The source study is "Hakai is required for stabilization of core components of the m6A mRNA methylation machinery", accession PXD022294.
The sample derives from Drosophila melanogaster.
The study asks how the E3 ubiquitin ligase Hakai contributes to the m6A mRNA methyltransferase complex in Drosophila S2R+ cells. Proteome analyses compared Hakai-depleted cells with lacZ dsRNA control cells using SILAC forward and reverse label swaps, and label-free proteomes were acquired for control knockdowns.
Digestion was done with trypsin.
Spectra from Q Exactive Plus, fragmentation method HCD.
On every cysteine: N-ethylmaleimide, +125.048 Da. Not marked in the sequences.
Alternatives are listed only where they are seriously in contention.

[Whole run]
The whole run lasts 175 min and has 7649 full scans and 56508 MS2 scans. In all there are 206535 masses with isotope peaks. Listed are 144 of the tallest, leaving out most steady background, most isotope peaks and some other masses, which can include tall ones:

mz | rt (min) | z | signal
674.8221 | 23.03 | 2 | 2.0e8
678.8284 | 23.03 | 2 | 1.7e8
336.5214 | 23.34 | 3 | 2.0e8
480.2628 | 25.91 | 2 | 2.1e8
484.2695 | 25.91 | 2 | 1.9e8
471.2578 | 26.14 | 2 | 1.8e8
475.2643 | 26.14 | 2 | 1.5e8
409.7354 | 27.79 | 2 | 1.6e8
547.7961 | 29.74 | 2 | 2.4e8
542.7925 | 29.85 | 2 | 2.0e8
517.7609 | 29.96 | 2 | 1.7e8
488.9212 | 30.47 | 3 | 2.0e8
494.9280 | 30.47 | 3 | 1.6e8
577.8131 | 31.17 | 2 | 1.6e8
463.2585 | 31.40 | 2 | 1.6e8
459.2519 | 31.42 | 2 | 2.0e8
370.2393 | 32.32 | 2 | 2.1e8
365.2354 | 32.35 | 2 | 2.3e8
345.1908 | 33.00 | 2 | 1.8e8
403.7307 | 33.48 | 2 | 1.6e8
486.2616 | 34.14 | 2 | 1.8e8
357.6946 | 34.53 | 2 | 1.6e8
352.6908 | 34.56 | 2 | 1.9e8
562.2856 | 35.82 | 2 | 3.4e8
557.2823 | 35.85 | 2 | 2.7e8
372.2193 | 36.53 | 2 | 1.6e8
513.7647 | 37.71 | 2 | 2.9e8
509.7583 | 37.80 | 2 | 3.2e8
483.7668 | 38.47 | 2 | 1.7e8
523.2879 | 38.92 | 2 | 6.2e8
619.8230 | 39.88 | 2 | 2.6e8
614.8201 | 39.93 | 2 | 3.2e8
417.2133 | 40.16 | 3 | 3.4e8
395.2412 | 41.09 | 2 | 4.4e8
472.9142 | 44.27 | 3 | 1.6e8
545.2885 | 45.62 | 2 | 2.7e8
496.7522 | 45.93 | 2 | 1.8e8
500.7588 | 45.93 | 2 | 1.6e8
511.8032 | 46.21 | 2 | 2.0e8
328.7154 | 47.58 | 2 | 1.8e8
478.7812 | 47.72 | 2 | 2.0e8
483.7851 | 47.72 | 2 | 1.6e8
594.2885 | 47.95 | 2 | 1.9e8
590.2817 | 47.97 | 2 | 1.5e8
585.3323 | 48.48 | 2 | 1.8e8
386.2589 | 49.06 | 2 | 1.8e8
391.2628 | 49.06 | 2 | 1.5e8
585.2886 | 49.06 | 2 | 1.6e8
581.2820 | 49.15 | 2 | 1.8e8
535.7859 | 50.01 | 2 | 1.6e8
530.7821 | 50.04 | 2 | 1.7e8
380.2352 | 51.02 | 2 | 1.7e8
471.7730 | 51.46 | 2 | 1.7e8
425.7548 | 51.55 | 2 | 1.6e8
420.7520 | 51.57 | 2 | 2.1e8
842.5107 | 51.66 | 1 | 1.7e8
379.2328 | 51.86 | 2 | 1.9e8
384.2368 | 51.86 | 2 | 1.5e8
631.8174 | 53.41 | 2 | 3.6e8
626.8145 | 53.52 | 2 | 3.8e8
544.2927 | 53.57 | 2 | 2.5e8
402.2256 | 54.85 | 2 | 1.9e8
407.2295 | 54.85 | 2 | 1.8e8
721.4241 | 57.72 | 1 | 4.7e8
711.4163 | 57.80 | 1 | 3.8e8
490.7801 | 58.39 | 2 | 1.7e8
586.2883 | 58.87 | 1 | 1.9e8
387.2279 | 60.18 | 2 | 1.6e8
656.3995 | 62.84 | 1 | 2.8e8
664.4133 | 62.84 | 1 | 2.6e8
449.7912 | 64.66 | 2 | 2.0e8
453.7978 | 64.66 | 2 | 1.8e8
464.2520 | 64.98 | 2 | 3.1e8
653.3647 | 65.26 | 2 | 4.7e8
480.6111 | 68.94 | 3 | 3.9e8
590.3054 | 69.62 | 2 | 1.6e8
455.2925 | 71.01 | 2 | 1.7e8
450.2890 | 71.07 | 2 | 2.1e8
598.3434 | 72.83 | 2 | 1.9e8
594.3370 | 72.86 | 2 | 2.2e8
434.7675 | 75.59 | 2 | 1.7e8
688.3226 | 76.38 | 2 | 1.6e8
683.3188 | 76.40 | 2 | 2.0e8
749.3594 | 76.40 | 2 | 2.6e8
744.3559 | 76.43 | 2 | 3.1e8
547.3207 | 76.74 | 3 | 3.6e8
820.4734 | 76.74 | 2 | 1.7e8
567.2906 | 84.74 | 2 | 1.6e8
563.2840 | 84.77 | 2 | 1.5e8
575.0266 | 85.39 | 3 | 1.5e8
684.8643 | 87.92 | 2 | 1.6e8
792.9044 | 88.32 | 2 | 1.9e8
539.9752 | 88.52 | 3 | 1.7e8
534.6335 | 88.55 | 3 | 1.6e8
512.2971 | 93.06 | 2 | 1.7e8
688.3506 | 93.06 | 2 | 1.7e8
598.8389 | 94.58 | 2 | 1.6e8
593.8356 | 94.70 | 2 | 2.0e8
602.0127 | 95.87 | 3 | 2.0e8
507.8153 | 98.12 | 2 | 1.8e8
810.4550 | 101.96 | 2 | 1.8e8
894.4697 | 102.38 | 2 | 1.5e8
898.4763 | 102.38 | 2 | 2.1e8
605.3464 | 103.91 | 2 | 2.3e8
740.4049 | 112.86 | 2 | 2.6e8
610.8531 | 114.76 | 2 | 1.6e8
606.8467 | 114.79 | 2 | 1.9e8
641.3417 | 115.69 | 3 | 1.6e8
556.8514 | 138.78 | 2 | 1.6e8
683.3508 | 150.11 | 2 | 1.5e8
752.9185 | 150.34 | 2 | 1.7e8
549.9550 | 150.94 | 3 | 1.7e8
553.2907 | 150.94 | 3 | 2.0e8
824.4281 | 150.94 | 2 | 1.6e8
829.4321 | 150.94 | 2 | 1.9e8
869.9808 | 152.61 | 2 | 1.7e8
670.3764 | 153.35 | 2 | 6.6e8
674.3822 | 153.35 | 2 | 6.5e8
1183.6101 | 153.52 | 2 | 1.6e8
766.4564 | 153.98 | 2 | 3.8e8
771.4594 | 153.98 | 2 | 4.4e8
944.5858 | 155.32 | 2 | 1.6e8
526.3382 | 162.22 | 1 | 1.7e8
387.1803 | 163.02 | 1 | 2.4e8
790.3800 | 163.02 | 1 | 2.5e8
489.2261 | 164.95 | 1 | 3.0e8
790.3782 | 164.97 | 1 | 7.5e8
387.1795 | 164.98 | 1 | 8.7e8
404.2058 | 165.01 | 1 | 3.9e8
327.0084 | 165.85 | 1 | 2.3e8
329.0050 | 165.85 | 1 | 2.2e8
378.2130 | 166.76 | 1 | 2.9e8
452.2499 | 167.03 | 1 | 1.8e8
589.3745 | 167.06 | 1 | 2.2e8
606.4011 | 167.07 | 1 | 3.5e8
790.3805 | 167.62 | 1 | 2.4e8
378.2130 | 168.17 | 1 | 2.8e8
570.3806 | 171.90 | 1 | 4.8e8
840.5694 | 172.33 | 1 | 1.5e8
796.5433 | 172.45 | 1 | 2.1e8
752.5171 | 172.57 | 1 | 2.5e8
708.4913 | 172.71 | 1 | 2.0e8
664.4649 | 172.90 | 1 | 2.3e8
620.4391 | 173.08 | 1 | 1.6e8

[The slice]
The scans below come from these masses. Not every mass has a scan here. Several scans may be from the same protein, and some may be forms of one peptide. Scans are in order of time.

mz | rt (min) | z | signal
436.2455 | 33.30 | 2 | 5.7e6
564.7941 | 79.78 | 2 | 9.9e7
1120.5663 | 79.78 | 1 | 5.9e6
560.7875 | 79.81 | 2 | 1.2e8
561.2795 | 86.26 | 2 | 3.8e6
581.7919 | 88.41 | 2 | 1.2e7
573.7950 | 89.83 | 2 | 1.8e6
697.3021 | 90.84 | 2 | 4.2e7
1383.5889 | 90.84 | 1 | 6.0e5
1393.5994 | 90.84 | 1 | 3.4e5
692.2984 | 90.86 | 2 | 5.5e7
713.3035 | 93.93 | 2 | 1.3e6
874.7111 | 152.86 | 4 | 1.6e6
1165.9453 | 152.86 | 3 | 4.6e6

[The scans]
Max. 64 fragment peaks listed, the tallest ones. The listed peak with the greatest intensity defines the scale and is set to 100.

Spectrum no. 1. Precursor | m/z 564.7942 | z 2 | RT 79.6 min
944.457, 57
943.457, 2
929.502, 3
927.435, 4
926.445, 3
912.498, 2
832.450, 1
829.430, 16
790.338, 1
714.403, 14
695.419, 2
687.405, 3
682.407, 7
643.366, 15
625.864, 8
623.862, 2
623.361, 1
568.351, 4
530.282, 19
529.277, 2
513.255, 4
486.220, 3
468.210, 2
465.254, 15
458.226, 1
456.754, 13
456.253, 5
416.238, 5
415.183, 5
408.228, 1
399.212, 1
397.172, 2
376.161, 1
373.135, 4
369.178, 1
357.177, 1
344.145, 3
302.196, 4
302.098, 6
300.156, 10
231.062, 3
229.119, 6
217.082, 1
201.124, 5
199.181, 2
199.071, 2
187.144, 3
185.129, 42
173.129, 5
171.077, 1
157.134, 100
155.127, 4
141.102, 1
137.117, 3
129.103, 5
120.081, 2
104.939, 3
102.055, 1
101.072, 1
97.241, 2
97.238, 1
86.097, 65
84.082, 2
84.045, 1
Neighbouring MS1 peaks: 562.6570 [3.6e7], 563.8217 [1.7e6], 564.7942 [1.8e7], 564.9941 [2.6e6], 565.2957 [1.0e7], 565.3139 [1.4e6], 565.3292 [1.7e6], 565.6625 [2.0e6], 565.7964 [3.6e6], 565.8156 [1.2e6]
Explained peaks: y1 +K(+8.01) 155.127, y2 +F 302.196, y3 +N 416.238, y4 +N 530.282, y5 +I 643.366, y6 +A 714.403, y7 +D 829.430, y8 +D 944.457, y9(2+) +L 529.277, b2 +AL 185.129, b3 +D 300.156, b4 +D 415.183, b5 +A 486.220, y1-H2O 137.117, y3-NH3 399.212, y4-NH3 513.255, y8-H2O 926.445, y8-NH3 927.435, b4-H2O 397.172, b5-H2O 468.210, a2 157.134, a5 458.226, int. LD-CO 201.124, int. LD 229.119, int. DD 231.062, int. DDA 302.098, int. LDD 344.145, int. NNF 376.161, immonium L/I 86.097, immonium F 120.081
Peptide candidates:
#1 ALDDAINNFK(+8.01) (0.99)
Protein: T-complex protein 1 subunit theta (CCT8, Q7K3J0)

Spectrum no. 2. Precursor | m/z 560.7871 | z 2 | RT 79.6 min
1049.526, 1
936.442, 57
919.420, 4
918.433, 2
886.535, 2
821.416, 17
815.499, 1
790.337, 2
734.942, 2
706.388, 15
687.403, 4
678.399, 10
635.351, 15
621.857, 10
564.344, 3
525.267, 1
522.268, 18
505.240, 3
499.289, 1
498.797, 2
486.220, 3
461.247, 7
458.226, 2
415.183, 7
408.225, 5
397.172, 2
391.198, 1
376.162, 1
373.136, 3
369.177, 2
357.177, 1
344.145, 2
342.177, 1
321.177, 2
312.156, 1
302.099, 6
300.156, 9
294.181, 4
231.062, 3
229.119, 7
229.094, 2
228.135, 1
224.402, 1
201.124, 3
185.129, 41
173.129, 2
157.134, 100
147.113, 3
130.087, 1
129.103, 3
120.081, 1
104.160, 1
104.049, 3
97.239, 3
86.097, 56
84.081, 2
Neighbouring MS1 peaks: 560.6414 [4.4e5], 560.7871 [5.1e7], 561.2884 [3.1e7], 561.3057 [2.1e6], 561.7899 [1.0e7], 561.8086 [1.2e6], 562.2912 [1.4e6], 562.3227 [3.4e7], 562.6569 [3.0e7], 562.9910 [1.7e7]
Against scan 1, the neutral mass is about 8.01 Da lighter. Recurring here: scan 1's b2, b3, b4 and b5. Moved by the same mass: that scan's y1 to 147.113, y2 to 294.181, y3 to 408.225, y4 to 522.268, y5 to 635.351.
Explained peaks: y1 +K 147.113, y2 +F 294.181, y3 +N 408.225, y4 +N 522.268, y5 +I 635.351, y6 +A 706.388, y7 +D 821.416, y8 +D 936.442, y9 +L 1049.526, y9(2+) 525.267, b2 +AL 185.129, b3 +D 300.156, b4 +D 415.183, b5 +A 486.220, y1-H2O 129.103, y1-NH3 130.087, y3-NH3 391.198, y4-NH3 505.240, y8-H2O 918.433, y8-NH3 919.420, b4-H2O 397.172, a2 157.134, a5 458.226, int. LD-CO 201.124, int. IN 228.135, int. NN 229.094, int. LD 229.119, int. DD 231.062, int. DDA 302.099, int. INN 342.177, int. LDD 344.145, int. NNF 376.162, immonium K-NH3 84.081, immonium L/I 86.097, immonium F 120.081
Peptide candidates:
#1 ALDDAINNFK (0.99)
Protein: T-complex protein 1 subunit theta (CCT8, Q7K3J0)

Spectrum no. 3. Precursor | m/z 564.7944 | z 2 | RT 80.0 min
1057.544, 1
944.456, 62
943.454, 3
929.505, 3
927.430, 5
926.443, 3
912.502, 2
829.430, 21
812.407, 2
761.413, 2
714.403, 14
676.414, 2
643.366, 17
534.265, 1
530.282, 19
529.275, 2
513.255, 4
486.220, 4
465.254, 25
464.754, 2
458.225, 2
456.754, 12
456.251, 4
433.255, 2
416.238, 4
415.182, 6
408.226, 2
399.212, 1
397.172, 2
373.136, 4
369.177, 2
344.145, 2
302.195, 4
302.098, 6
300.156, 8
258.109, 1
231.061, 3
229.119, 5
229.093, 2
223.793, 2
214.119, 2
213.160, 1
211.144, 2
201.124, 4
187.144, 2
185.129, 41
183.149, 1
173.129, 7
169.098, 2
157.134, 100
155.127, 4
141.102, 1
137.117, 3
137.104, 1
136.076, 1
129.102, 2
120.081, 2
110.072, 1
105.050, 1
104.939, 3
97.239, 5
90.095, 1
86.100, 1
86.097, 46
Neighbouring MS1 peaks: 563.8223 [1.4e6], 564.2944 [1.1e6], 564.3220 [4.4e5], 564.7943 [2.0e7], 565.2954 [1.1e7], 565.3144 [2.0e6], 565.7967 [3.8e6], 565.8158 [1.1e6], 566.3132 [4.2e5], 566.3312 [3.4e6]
The same precursor as scan 1 and at about the same time. Recurring here: that scan's y2, y3, y4, y5, y6, y7, y8 and y9(2+).
Explained peaks: y1 +K(+8.01) 155.127, y2 +F 302.195, y3 +N 416.238, y4 +N 530.282, y5 +I 643.366, y6 +A 714.403, y7 +D 829.430, y8 +D 944.456, y9 +L 1057.544, y9(2+) 529.275, b2 +AL 185.129, b3 +D 300.156, b4 +D 415.182, b5 +A 486.220, y1-H2O 137.117, y3-NH3 399.212, y4-NH3 513.255, y7-NH3 812.407, y8-H2O 926.443, y8-NH3 927.430, b4-H2O 397.172, a2 157.134, a5 458.225, int. LD-CO 201.124, int. NN 229.093, int. LD 229.119, int. DD 231.061, int. DDA 302.098, int. LDD 344.145, immonium L/I 86.097, immonium F 120.081
Peptide candidates:
#1 ALDDAINNFK(+8.01) (0.99)
Protein: T-complex protein 1 subunit theta (CCT8, Q7K3J0)

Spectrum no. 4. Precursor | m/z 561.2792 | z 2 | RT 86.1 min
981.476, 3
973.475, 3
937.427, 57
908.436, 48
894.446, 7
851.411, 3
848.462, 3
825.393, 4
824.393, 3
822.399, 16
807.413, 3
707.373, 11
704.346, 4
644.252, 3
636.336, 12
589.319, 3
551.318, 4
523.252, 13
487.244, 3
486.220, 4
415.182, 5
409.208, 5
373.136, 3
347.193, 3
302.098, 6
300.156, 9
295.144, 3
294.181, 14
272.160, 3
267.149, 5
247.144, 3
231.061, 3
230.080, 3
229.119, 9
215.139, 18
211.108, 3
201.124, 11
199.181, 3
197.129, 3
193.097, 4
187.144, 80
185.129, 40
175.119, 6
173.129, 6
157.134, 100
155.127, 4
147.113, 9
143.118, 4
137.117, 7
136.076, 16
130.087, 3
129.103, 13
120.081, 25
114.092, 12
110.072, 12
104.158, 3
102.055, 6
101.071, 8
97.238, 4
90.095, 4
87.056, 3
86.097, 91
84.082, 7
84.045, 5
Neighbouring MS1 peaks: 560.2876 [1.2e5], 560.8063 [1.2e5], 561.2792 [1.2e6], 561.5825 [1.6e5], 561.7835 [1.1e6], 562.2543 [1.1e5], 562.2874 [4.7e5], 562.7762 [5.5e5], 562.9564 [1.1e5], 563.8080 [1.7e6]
Compared with scan 2, the neutral mass is about 0.98 Da heavier. Recurring here: scan 2's b2, b3, b4, b5, y1 and y2. Moved by the same mass: that scan's y3 to 409.208, y4 to 523.252, y5 to 636.336, y6 to 707.373, y7 to 822.399.
Explained peaks: y1 +K 147.113, y2 +F 294.181, y3 +N(+0.98) 409.208, y4 +N 523.252, y5 +I 636.336, y6 +A 707.373, y7 +D 822.399, y8 +D 937.427, b2 +AL 185.129, b3 +D 300.156, b4 +D 415.182, b5 +A 486.220, y1-H2O 129.103, y1-NH3 130.087, a2 157.134, a3 272.160, int. LD-CO 201.124, int. LD 229.119, int. DD 231.061, int. DDA 302.098, immonium K-NH3 84.082, immonium L/I 86.097, immonium N 87.056, immonium F 120.081
Peptide candidates:
#1 ALDDAINN(+0.98)FK (0.98)
Protein: T-complex protein 1 subunit theta (CCT8, Q7K3J0)

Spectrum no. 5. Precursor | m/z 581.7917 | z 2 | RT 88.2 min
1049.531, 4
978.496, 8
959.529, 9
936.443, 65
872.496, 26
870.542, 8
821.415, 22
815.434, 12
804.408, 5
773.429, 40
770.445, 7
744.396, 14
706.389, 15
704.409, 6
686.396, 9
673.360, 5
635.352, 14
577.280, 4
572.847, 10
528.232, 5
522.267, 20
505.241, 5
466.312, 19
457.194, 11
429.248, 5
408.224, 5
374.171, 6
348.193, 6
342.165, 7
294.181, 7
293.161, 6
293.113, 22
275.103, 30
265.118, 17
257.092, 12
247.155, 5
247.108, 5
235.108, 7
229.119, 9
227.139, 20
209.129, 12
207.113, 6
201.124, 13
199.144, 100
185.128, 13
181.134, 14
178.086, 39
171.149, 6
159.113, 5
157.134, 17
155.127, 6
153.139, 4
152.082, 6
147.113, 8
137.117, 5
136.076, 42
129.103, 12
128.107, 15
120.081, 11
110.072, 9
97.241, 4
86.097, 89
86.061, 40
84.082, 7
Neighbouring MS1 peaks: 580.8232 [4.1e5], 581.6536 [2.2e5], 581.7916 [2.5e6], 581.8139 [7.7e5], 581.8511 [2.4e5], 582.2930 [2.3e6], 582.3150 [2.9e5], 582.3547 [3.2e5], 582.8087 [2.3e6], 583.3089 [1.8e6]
Relative to scan 2, this peptide measures about 42.01 Da heavier. Recurring here: scan 2's y2, y3, y4, y5, y6, y7, y8 and y9. Shifted by that mass: that scan's b2 to 227.139, b3 to 342.165, b4 to 457.194, b5 to 528.232.
Explained peaks: y1 +K 147.113, y2 +F 294.181, y3 +N 408.224, y4 +N 522.267, y5 +I 635.352, y6 +A 706.389, y7 +D 821.415, y8 +D 936.443, y9 +L 1049.531, b2 +(+42.01)-AL 227.139, b3 +D 342.165, b4 +D 457.194, b5 +A 528.232, y1-H2O 129.103, y4-NH3 505.241, b2-H2O 209.129, a1 86.061, a2 199.144, int. AI-CO 157.134, int. AI 185.128, int. LD-CO 201.124, int. LD 229.119, immonium K-NH3 84.082, immonium L/I 86.097, immonium F 120.081
Peptide candidates:
#1 (+42.01)-ALDDAINNFK (0.80)
#2 none of these (0.20)
Protein: T-complex protein 1 subunit theta (CCT8, Q7K3J0), if the peptide is right

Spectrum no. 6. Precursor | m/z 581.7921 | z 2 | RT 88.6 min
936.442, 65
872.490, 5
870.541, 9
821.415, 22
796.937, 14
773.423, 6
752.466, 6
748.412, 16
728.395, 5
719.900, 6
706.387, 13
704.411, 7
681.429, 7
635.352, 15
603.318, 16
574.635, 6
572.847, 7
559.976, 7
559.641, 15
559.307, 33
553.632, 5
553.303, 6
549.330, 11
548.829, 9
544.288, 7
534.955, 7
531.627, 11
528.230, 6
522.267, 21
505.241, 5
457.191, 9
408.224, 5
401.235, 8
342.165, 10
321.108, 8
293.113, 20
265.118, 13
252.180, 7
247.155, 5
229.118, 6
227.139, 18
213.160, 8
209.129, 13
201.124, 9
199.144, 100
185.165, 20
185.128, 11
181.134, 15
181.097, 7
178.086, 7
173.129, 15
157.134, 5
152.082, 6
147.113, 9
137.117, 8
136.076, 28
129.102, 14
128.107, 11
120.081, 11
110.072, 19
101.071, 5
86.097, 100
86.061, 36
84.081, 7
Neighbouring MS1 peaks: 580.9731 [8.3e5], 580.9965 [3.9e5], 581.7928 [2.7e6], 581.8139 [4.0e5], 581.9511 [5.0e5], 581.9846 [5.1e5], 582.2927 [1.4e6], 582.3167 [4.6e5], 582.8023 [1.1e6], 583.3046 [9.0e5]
Relative to scan 2, this peptide measures about 42.01 Da heavier. Recurring here: scan 2's y1, y3, y4, y5, y6, y7 and y8. Moved by the same mass: that scan's b2 to 227.139, b3 to 342.165, b4 to 457.191, b5 to 528.230.
Explained peaks: y1 +K 147.113, y3 +NF 408.224, y4 +N 522.267, y5 +I 635.352, y6 +A 706.387, y7 +D 821.415, y8 +D 936.442, b2 +(+42.01)-AL 227.139, b3 +D 342.165, b4 +D 457.191, b5 +A 528.230, y1-H2O 129.102, y4-NH3 505.241, b2-H2O 209.129, a1 86.061, a2 199.144, int. AI-CO 157.134, int. AI 185.128, int. LD-CO 201.124, int. LD 229.118, immonium K-NH3 84.081, immonium L/I 86.097, immonium F 120.081
Peptide candidates:
#1 (+42.01)-ALDDAINNFK (0.80)
#2 none of these (0.20)
Protein: T-complex protein 1 subunit theta (CCT8, Q7K3J0), if the peptide is right

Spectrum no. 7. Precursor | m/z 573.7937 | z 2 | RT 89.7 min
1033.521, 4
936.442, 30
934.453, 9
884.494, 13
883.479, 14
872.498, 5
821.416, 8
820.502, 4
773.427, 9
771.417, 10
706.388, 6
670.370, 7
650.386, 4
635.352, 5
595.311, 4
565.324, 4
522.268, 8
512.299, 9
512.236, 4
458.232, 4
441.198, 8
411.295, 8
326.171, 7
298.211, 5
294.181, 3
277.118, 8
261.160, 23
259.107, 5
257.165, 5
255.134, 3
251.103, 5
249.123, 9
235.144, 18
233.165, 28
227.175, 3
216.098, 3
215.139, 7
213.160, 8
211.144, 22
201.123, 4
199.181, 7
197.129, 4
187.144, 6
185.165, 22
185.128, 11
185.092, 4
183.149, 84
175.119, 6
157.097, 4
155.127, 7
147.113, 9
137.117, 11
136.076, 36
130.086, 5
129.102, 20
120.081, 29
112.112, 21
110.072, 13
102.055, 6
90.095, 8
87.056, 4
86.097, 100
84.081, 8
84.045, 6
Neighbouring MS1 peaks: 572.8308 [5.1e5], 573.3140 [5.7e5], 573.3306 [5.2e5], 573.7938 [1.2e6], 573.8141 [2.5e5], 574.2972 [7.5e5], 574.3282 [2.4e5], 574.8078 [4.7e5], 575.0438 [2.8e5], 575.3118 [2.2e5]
Compared with scan 2, this peptide measures about 26.01 Da heavier. Shared peaks include scan 2's y1, y2, y4, y5, y6, y7 and y8. Shifted by that mass: that scan's b2 to 211.144, b3 to 326.171, b4 to 441.198, b5 to 512.236.
Explained peaks: y1 +K 147.113, y2 +F 294.181, y4 +NN 522.268, y5 +I 635.352, y6 +A 706.388, y7 +D 821.416, y8 +D 936.442, b2 +(+26.02)-AL 211.144, b3 +D 326.171, b4 +D 441.198, b5 +A 512.236, y1-H2O 129.102, y1-NH3 130.086, a2 183.149, int. AI 185.128, immonium K-NH3 84.081, immonium L/I 86.097, immonium N 87.056, immonium F 120.081
Peptide candidates:
#1 (+26.02)-ALDDAINNFK (0.85)
#2 none of these (0.15)
Protein: T-complex protein 1 subunit theta (CCT8, Q7K3J0)

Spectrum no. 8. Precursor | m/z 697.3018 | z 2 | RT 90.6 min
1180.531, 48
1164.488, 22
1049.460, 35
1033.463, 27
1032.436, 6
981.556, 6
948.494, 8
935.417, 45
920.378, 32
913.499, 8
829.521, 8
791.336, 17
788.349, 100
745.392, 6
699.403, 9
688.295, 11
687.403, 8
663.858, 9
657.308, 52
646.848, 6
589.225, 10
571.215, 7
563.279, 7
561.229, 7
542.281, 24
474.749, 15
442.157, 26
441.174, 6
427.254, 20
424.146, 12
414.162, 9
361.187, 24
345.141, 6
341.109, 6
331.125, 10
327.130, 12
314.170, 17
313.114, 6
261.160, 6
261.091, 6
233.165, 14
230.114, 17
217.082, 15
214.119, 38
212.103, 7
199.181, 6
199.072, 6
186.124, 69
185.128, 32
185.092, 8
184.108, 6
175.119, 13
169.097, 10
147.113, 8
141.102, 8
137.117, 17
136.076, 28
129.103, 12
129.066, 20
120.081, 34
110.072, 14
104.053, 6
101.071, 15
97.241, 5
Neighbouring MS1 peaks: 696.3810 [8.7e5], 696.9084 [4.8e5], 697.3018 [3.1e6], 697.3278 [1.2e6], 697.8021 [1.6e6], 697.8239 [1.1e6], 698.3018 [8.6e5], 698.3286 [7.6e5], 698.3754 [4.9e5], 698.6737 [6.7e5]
Explained peaks: y1 +R(+10.01) 185.128, y2 +E 314.170, y3 +I 427.254, y4 +D 542.281, y5 +D 657.308, y6 +M 788.349, y7 +F 935.417, y8 +N 1049.460, y9 +D 1164.488, b2 +GA 129.066, b3 +T 230.114, b4 +D 345.141, y8-NH3 1032.436, b3-H2O 212.103, b4-H2O 327.130, b5-H2O 441.174, b5-NH3 442.157, b6-NH3 589.225, a2 101.071, p-H2O(2+) 688.295, int. TD-H2O 199.072, int. TD 217.082, int. TDN-H2O 313.114, int. TDN 331.125, immonium M 104.053, immonium F 120.081
Peptide candidates:
#1 GATDNFMDDIER(+10.01) (0.99)
Protein: T-complex protein 1 subunit theta (CCT8, Q7K3J0)

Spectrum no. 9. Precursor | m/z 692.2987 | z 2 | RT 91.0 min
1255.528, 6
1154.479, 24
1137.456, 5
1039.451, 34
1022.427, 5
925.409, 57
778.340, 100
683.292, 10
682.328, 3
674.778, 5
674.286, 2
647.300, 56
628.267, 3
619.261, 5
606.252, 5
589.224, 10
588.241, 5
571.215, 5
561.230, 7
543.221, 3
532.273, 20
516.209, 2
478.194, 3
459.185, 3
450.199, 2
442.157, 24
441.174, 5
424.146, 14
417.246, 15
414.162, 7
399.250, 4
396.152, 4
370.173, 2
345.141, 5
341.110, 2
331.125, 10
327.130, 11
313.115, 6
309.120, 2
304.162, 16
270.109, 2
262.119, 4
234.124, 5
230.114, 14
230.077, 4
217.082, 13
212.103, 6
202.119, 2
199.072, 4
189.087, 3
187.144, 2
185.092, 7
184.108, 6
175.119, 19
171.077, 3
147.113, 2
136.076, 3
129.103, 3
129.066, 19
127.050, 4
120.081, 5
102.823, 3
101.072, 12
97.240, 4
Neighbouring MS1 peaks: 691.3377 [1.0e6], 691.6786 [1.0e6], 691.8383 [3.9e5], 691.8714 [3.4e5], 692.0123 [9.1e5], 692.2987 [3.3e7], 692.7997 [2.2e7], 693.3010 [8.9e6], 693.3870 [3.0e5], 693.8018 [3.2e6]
Against scan 8, the neutral mass is about 10.01 Da lighter. Shared peaks include that scan's b2, b3 and b4. Moved by the same mass: scan 8's y1 to 175.119, y2 to 304.162, y3 to 417.246, y4 to 532.273, y5 to 647.300.
Explained peaks: y1 +R 175.119, y2 +E 304.162, y3 +I 417.246, y4 +D 532.273, y5 +D 647.300, y6 +M 778.340, y7 +F 925.409, y8 +N 1039.451, y9 +D 1154.479, y10 +T 1255.528, y10(2+) 628.267, b2 +GA 129.066, b3 +T 230.114, b4 +D 345.141, b5 +N 459.185, b6 +F 606.252, y8-NH3 1022.427, y9-NH3 1137.456, y10-H2O(2+) 619.261, b3-H2O 212.103, b4-H2O 327.130, b5-H2O 441.174, b5-NH3 442.157, b6-H2O 588.241, b6-NH3 589.224, a2 101.072, a3 202.119, p-H2O(2+) 683.292, int. TD-CO 189.087, int. TD-H2O 199.072, int. TD 217.082, int. DN 230.077, int. NF-CO 234.124, int. NF 262.119, int. TDN-H2O 313.115, int. TDN 331.125, int. TDNF 478.194, immonium F 120.081
Peptide candidates:
#1 GATDNFMDDIER (0.99)
Protein: T-complex protein 1 subunit theta (CCT8, Q7K3J0)

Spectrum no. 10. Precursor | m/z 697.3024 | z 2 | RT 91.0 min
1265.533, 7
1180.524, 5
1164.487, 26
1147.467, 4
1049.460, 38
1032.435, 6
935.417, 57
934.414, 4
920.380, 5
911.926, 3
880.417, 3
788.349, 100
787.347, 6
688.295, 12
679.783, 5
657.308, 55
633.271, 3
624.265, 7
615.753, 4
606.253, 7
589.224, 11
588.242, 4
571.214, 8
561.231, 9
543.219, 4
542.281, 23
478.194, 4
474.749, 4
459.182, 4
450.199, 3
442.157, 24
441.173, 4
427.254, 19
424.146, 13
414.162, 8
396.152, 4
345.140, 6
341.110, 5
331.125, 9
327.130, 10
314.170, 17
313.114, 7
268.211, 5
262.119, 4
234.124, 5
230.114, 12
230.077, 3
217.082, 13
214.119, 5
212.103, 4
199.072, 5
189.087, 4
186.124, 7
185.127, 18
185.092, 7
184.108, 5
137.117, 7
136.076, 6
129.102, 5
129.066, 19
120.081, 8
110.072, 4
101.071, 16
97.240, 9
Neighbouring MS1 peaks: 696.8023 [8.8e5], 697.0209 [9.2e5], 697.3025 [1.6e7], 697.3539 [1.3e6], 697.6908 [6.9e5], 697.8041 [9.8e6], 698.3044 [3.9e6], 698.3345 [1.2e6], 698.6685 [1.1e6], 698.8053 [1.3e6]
The same precursor as scan 8 and at about the same time. Recurring here: that scan's y2, y3, y4, y5, y6, y7, y8 and y9.
Explained peaks: y1 +R(+10.01) 185.127, y2 +E 314.170, y3 +I 427.254, y4 +D 542.281, y5 +D 657.308, y6 +M 788.349, y7 +F 935.417, y8 +N 1049.460, y9 +D 1164.487, y10 +T 1265.533, y10(2+) 633.271, b2 +GA 129.066, b3 +T 230.114, b4 +D 345.140, b5 +N 459.182, b6 +F 606.253, y8-NH3 1032.435, y9-NH3 1147.467, y10-H2O(2+) 624.265, b3-H2O 212.103, b4-H2O 327.130, b5-H2O 441.173, b5-NH3 442.157, b6-H2O 588.242, b6-NH3 589.224, a2 101.071, p-H2O(2+) 688.295, int. TD-CO 189.087, int. TD-H2O 199.072, int. TD 217.082, int. DN 230.077, int. NF-CO 234.124, int. NF 262.119, int. TDN-H2O 313.114, int. TDN 331.125, int. TDNF 478.194, immonium F 120.081
Peptide candidates:
#1 GATDNFMDDIER(+10.01) (0.99)
Protein: T-complex protein 1 subunit theta (CCT8, Q7K3J0)

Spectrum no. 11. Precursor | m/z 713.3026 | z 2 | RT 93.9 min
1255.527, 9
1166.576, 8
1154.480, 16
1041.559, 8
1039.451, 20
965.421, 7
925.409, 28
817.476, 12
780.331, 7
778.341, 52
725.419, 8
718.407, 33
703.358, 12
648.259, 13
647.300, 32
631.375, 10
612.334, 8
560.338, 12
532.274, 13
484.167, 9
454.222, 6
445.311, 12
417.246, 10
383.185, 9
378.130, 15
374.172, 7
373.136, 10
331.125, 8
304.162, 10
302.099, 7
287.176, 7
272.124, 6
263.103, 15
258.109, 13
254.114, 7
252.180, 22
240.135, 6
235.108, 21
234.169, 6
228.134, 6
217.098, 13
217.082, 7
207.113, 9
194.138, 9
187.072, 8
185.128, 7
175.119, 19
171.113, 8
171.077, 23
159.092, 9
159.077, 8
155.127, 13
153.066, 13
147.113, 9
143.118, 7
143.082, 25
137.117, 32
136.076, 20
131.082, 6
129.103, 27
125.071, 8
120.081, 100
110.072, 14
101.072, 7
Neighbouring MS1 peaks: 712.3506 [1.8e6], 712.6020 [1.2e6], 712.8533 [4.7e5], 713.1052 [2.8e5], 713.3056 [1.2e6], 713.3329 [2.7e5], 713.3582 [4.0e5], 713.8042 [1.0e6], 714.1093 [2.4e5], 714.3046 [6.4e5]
Against scan 9, this peptide measures about 42.01 Da heavier. Shared peaks include scan 9's y3, y4, y5, y6, y7, y8, y9 and y10. Moved by the same mass: scan 9's b2 to 171.077, b3 to 272.124, b6 to 648.259.
Explained peaks: y1 +R 175.119, y2 +E 304.162, y3 +I 417.246, y4 +D 532.274, y5 +D 647.300, y6 +M 778.341, y7 +F 925.409, y8 +N 1039.451, y9 +D 1154.480, y10 +T 1255.527, b2 +(+42.01)-GA 171.077, b3 +T 272.124, b6 +DNF 648.259, b2-H2O 153.066, b3-H2O 254.114, b5-NH3 484.167, a2 143.082, int. TD 217.082, int. TDN 331.125, immonium F 120.081
Peptide candidates:
#1 (+42.01)-GATDNFMDDIER (0.85)
#2 none of these (0.15)
Protein: T-complex protein 1 subunit theta (CCT8, Q7K3J0)

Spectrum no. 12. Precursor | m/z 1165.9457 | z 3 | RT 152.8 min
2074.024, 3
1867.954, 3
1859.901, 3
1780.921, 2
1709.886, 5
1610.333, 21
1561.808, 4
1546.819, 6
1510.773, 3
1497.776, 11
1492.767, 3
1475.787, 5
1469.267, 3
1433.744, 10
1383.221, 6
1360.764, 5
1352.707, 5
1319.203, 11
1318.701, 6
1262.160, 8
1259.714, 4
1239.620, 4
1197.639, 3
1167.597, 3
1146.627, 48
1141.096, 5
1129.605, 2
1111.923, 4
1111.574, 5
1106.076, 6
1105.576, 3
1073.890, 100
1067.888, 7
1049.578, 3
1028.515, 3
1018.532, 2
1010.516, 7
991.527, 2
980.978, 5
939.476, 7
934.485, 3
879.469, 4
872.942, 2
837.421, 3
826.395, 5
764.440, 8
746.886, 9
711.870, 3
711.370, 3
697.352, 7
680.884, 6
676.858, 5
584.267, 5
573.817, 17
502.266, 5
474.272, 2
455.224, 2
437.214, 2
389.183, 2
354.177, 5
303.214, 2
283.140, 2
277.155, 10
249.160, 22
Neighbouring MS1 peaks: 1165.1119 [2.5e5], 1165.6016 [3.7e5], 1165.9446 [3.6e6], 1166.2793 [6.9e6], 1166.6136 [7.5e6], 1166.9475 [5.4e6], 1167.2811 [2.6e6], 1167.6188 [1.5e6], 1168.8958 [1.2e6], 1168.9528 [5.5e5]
Explained peaks: y2 +RK 303.214, y6 764.440, y7 +D 879.469, y9 +GL 1049.578, y10 +P 1146.627, y10(2+) 573.817, y11 +L 1259.714, y12 +T 1360.764, y12(2+) 680.884, y13 +D 1475.787, y14 +A 1546.819, y15 +Y 1709.886, y16 +A 1780.921, y17 +S 1867.954, y17(2+) 934.485, y20(2+) +TQL 1105.576, y21(2+) +A 1141.096, y22(2+) +L 1197.639, y23(2+) +E 1262.160, y24(2+) +I 1318.701, y25(2+) +E 1383.221, y26(2+) +T 1433.744, y27(2+) +A 1469.267, y28(2+) +G 1497.776, y30(2+) +GA 1561.808, y31(2+) +P 1610.333, y31(3+) 1073.890, b2 +YL 277.155, b5 +PGA 502.266, y10-NH3 1129.605, a2 249.160, a5 474.272, int. PGAG 283.140, int. PGAGA 354.177, int. PGAGAT 455.224, y20(2+)+i 1106.076, y24(2+)+i 1319.203
Peptide candidates:
#1 YLPGAGATEIELATQLSAYADTLPGLDQYAVRK (0.99)
Protein: T-complex protein 1 subunit theta (CCT8, Q7K3J0)

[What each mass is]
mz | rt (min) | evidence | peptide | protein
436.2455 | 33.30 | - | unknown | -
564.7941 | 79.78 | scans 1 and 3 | ALDDAINNFK(+8.01) | CCT8
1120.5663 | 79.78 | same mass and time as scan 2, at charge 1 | ALDDAINNFK | CCT8
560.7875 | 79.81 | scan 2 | ALDDAINNFK | CCT8
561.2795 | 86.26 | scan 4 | ALDDAINN(+0.98)FK | CCT8
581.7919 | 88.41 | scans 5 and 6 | (+42.01)-ALDDAINNFK (uncertain) | CCT8, if the peptide is right
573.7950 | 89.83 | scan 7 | (+26.02)-ALDDAINNFK | CCT8
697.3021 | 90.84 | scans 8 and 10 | GATDNFMDDIER(+10.01) | CCT8
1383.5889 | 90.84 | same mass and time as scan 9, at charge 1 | GATDNFMDDIER | CCT8
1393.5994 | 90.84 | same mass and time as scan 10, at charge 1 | GATDNFMDDIER(+10.01) | CCT8
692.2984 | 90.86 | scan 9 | GATDNFMDDIER | CCT8
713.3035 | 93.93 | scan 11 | (+42.01)-GATDNFMDDIER | CCT8
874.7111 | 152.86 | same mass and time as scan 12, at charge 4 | YLPGAGATEIELATQLSAYADTLPGLDQYAVRK | CCT8
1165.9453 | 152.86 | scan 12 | YLPGAGATEIELATQLSAYADTLPGLDQYAVRK | CCT8

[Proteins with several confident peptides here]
- Scans 1, 2, 3, 4, 7, 8, 9, 10, 11 and 12: 3 peptides of T-complex protein 1 subunit theta (CCT8, Q7K3J0). These scans cover residues 379-400 and 408-440 of its 546 residues. Scans 5 and 6 may belong here too.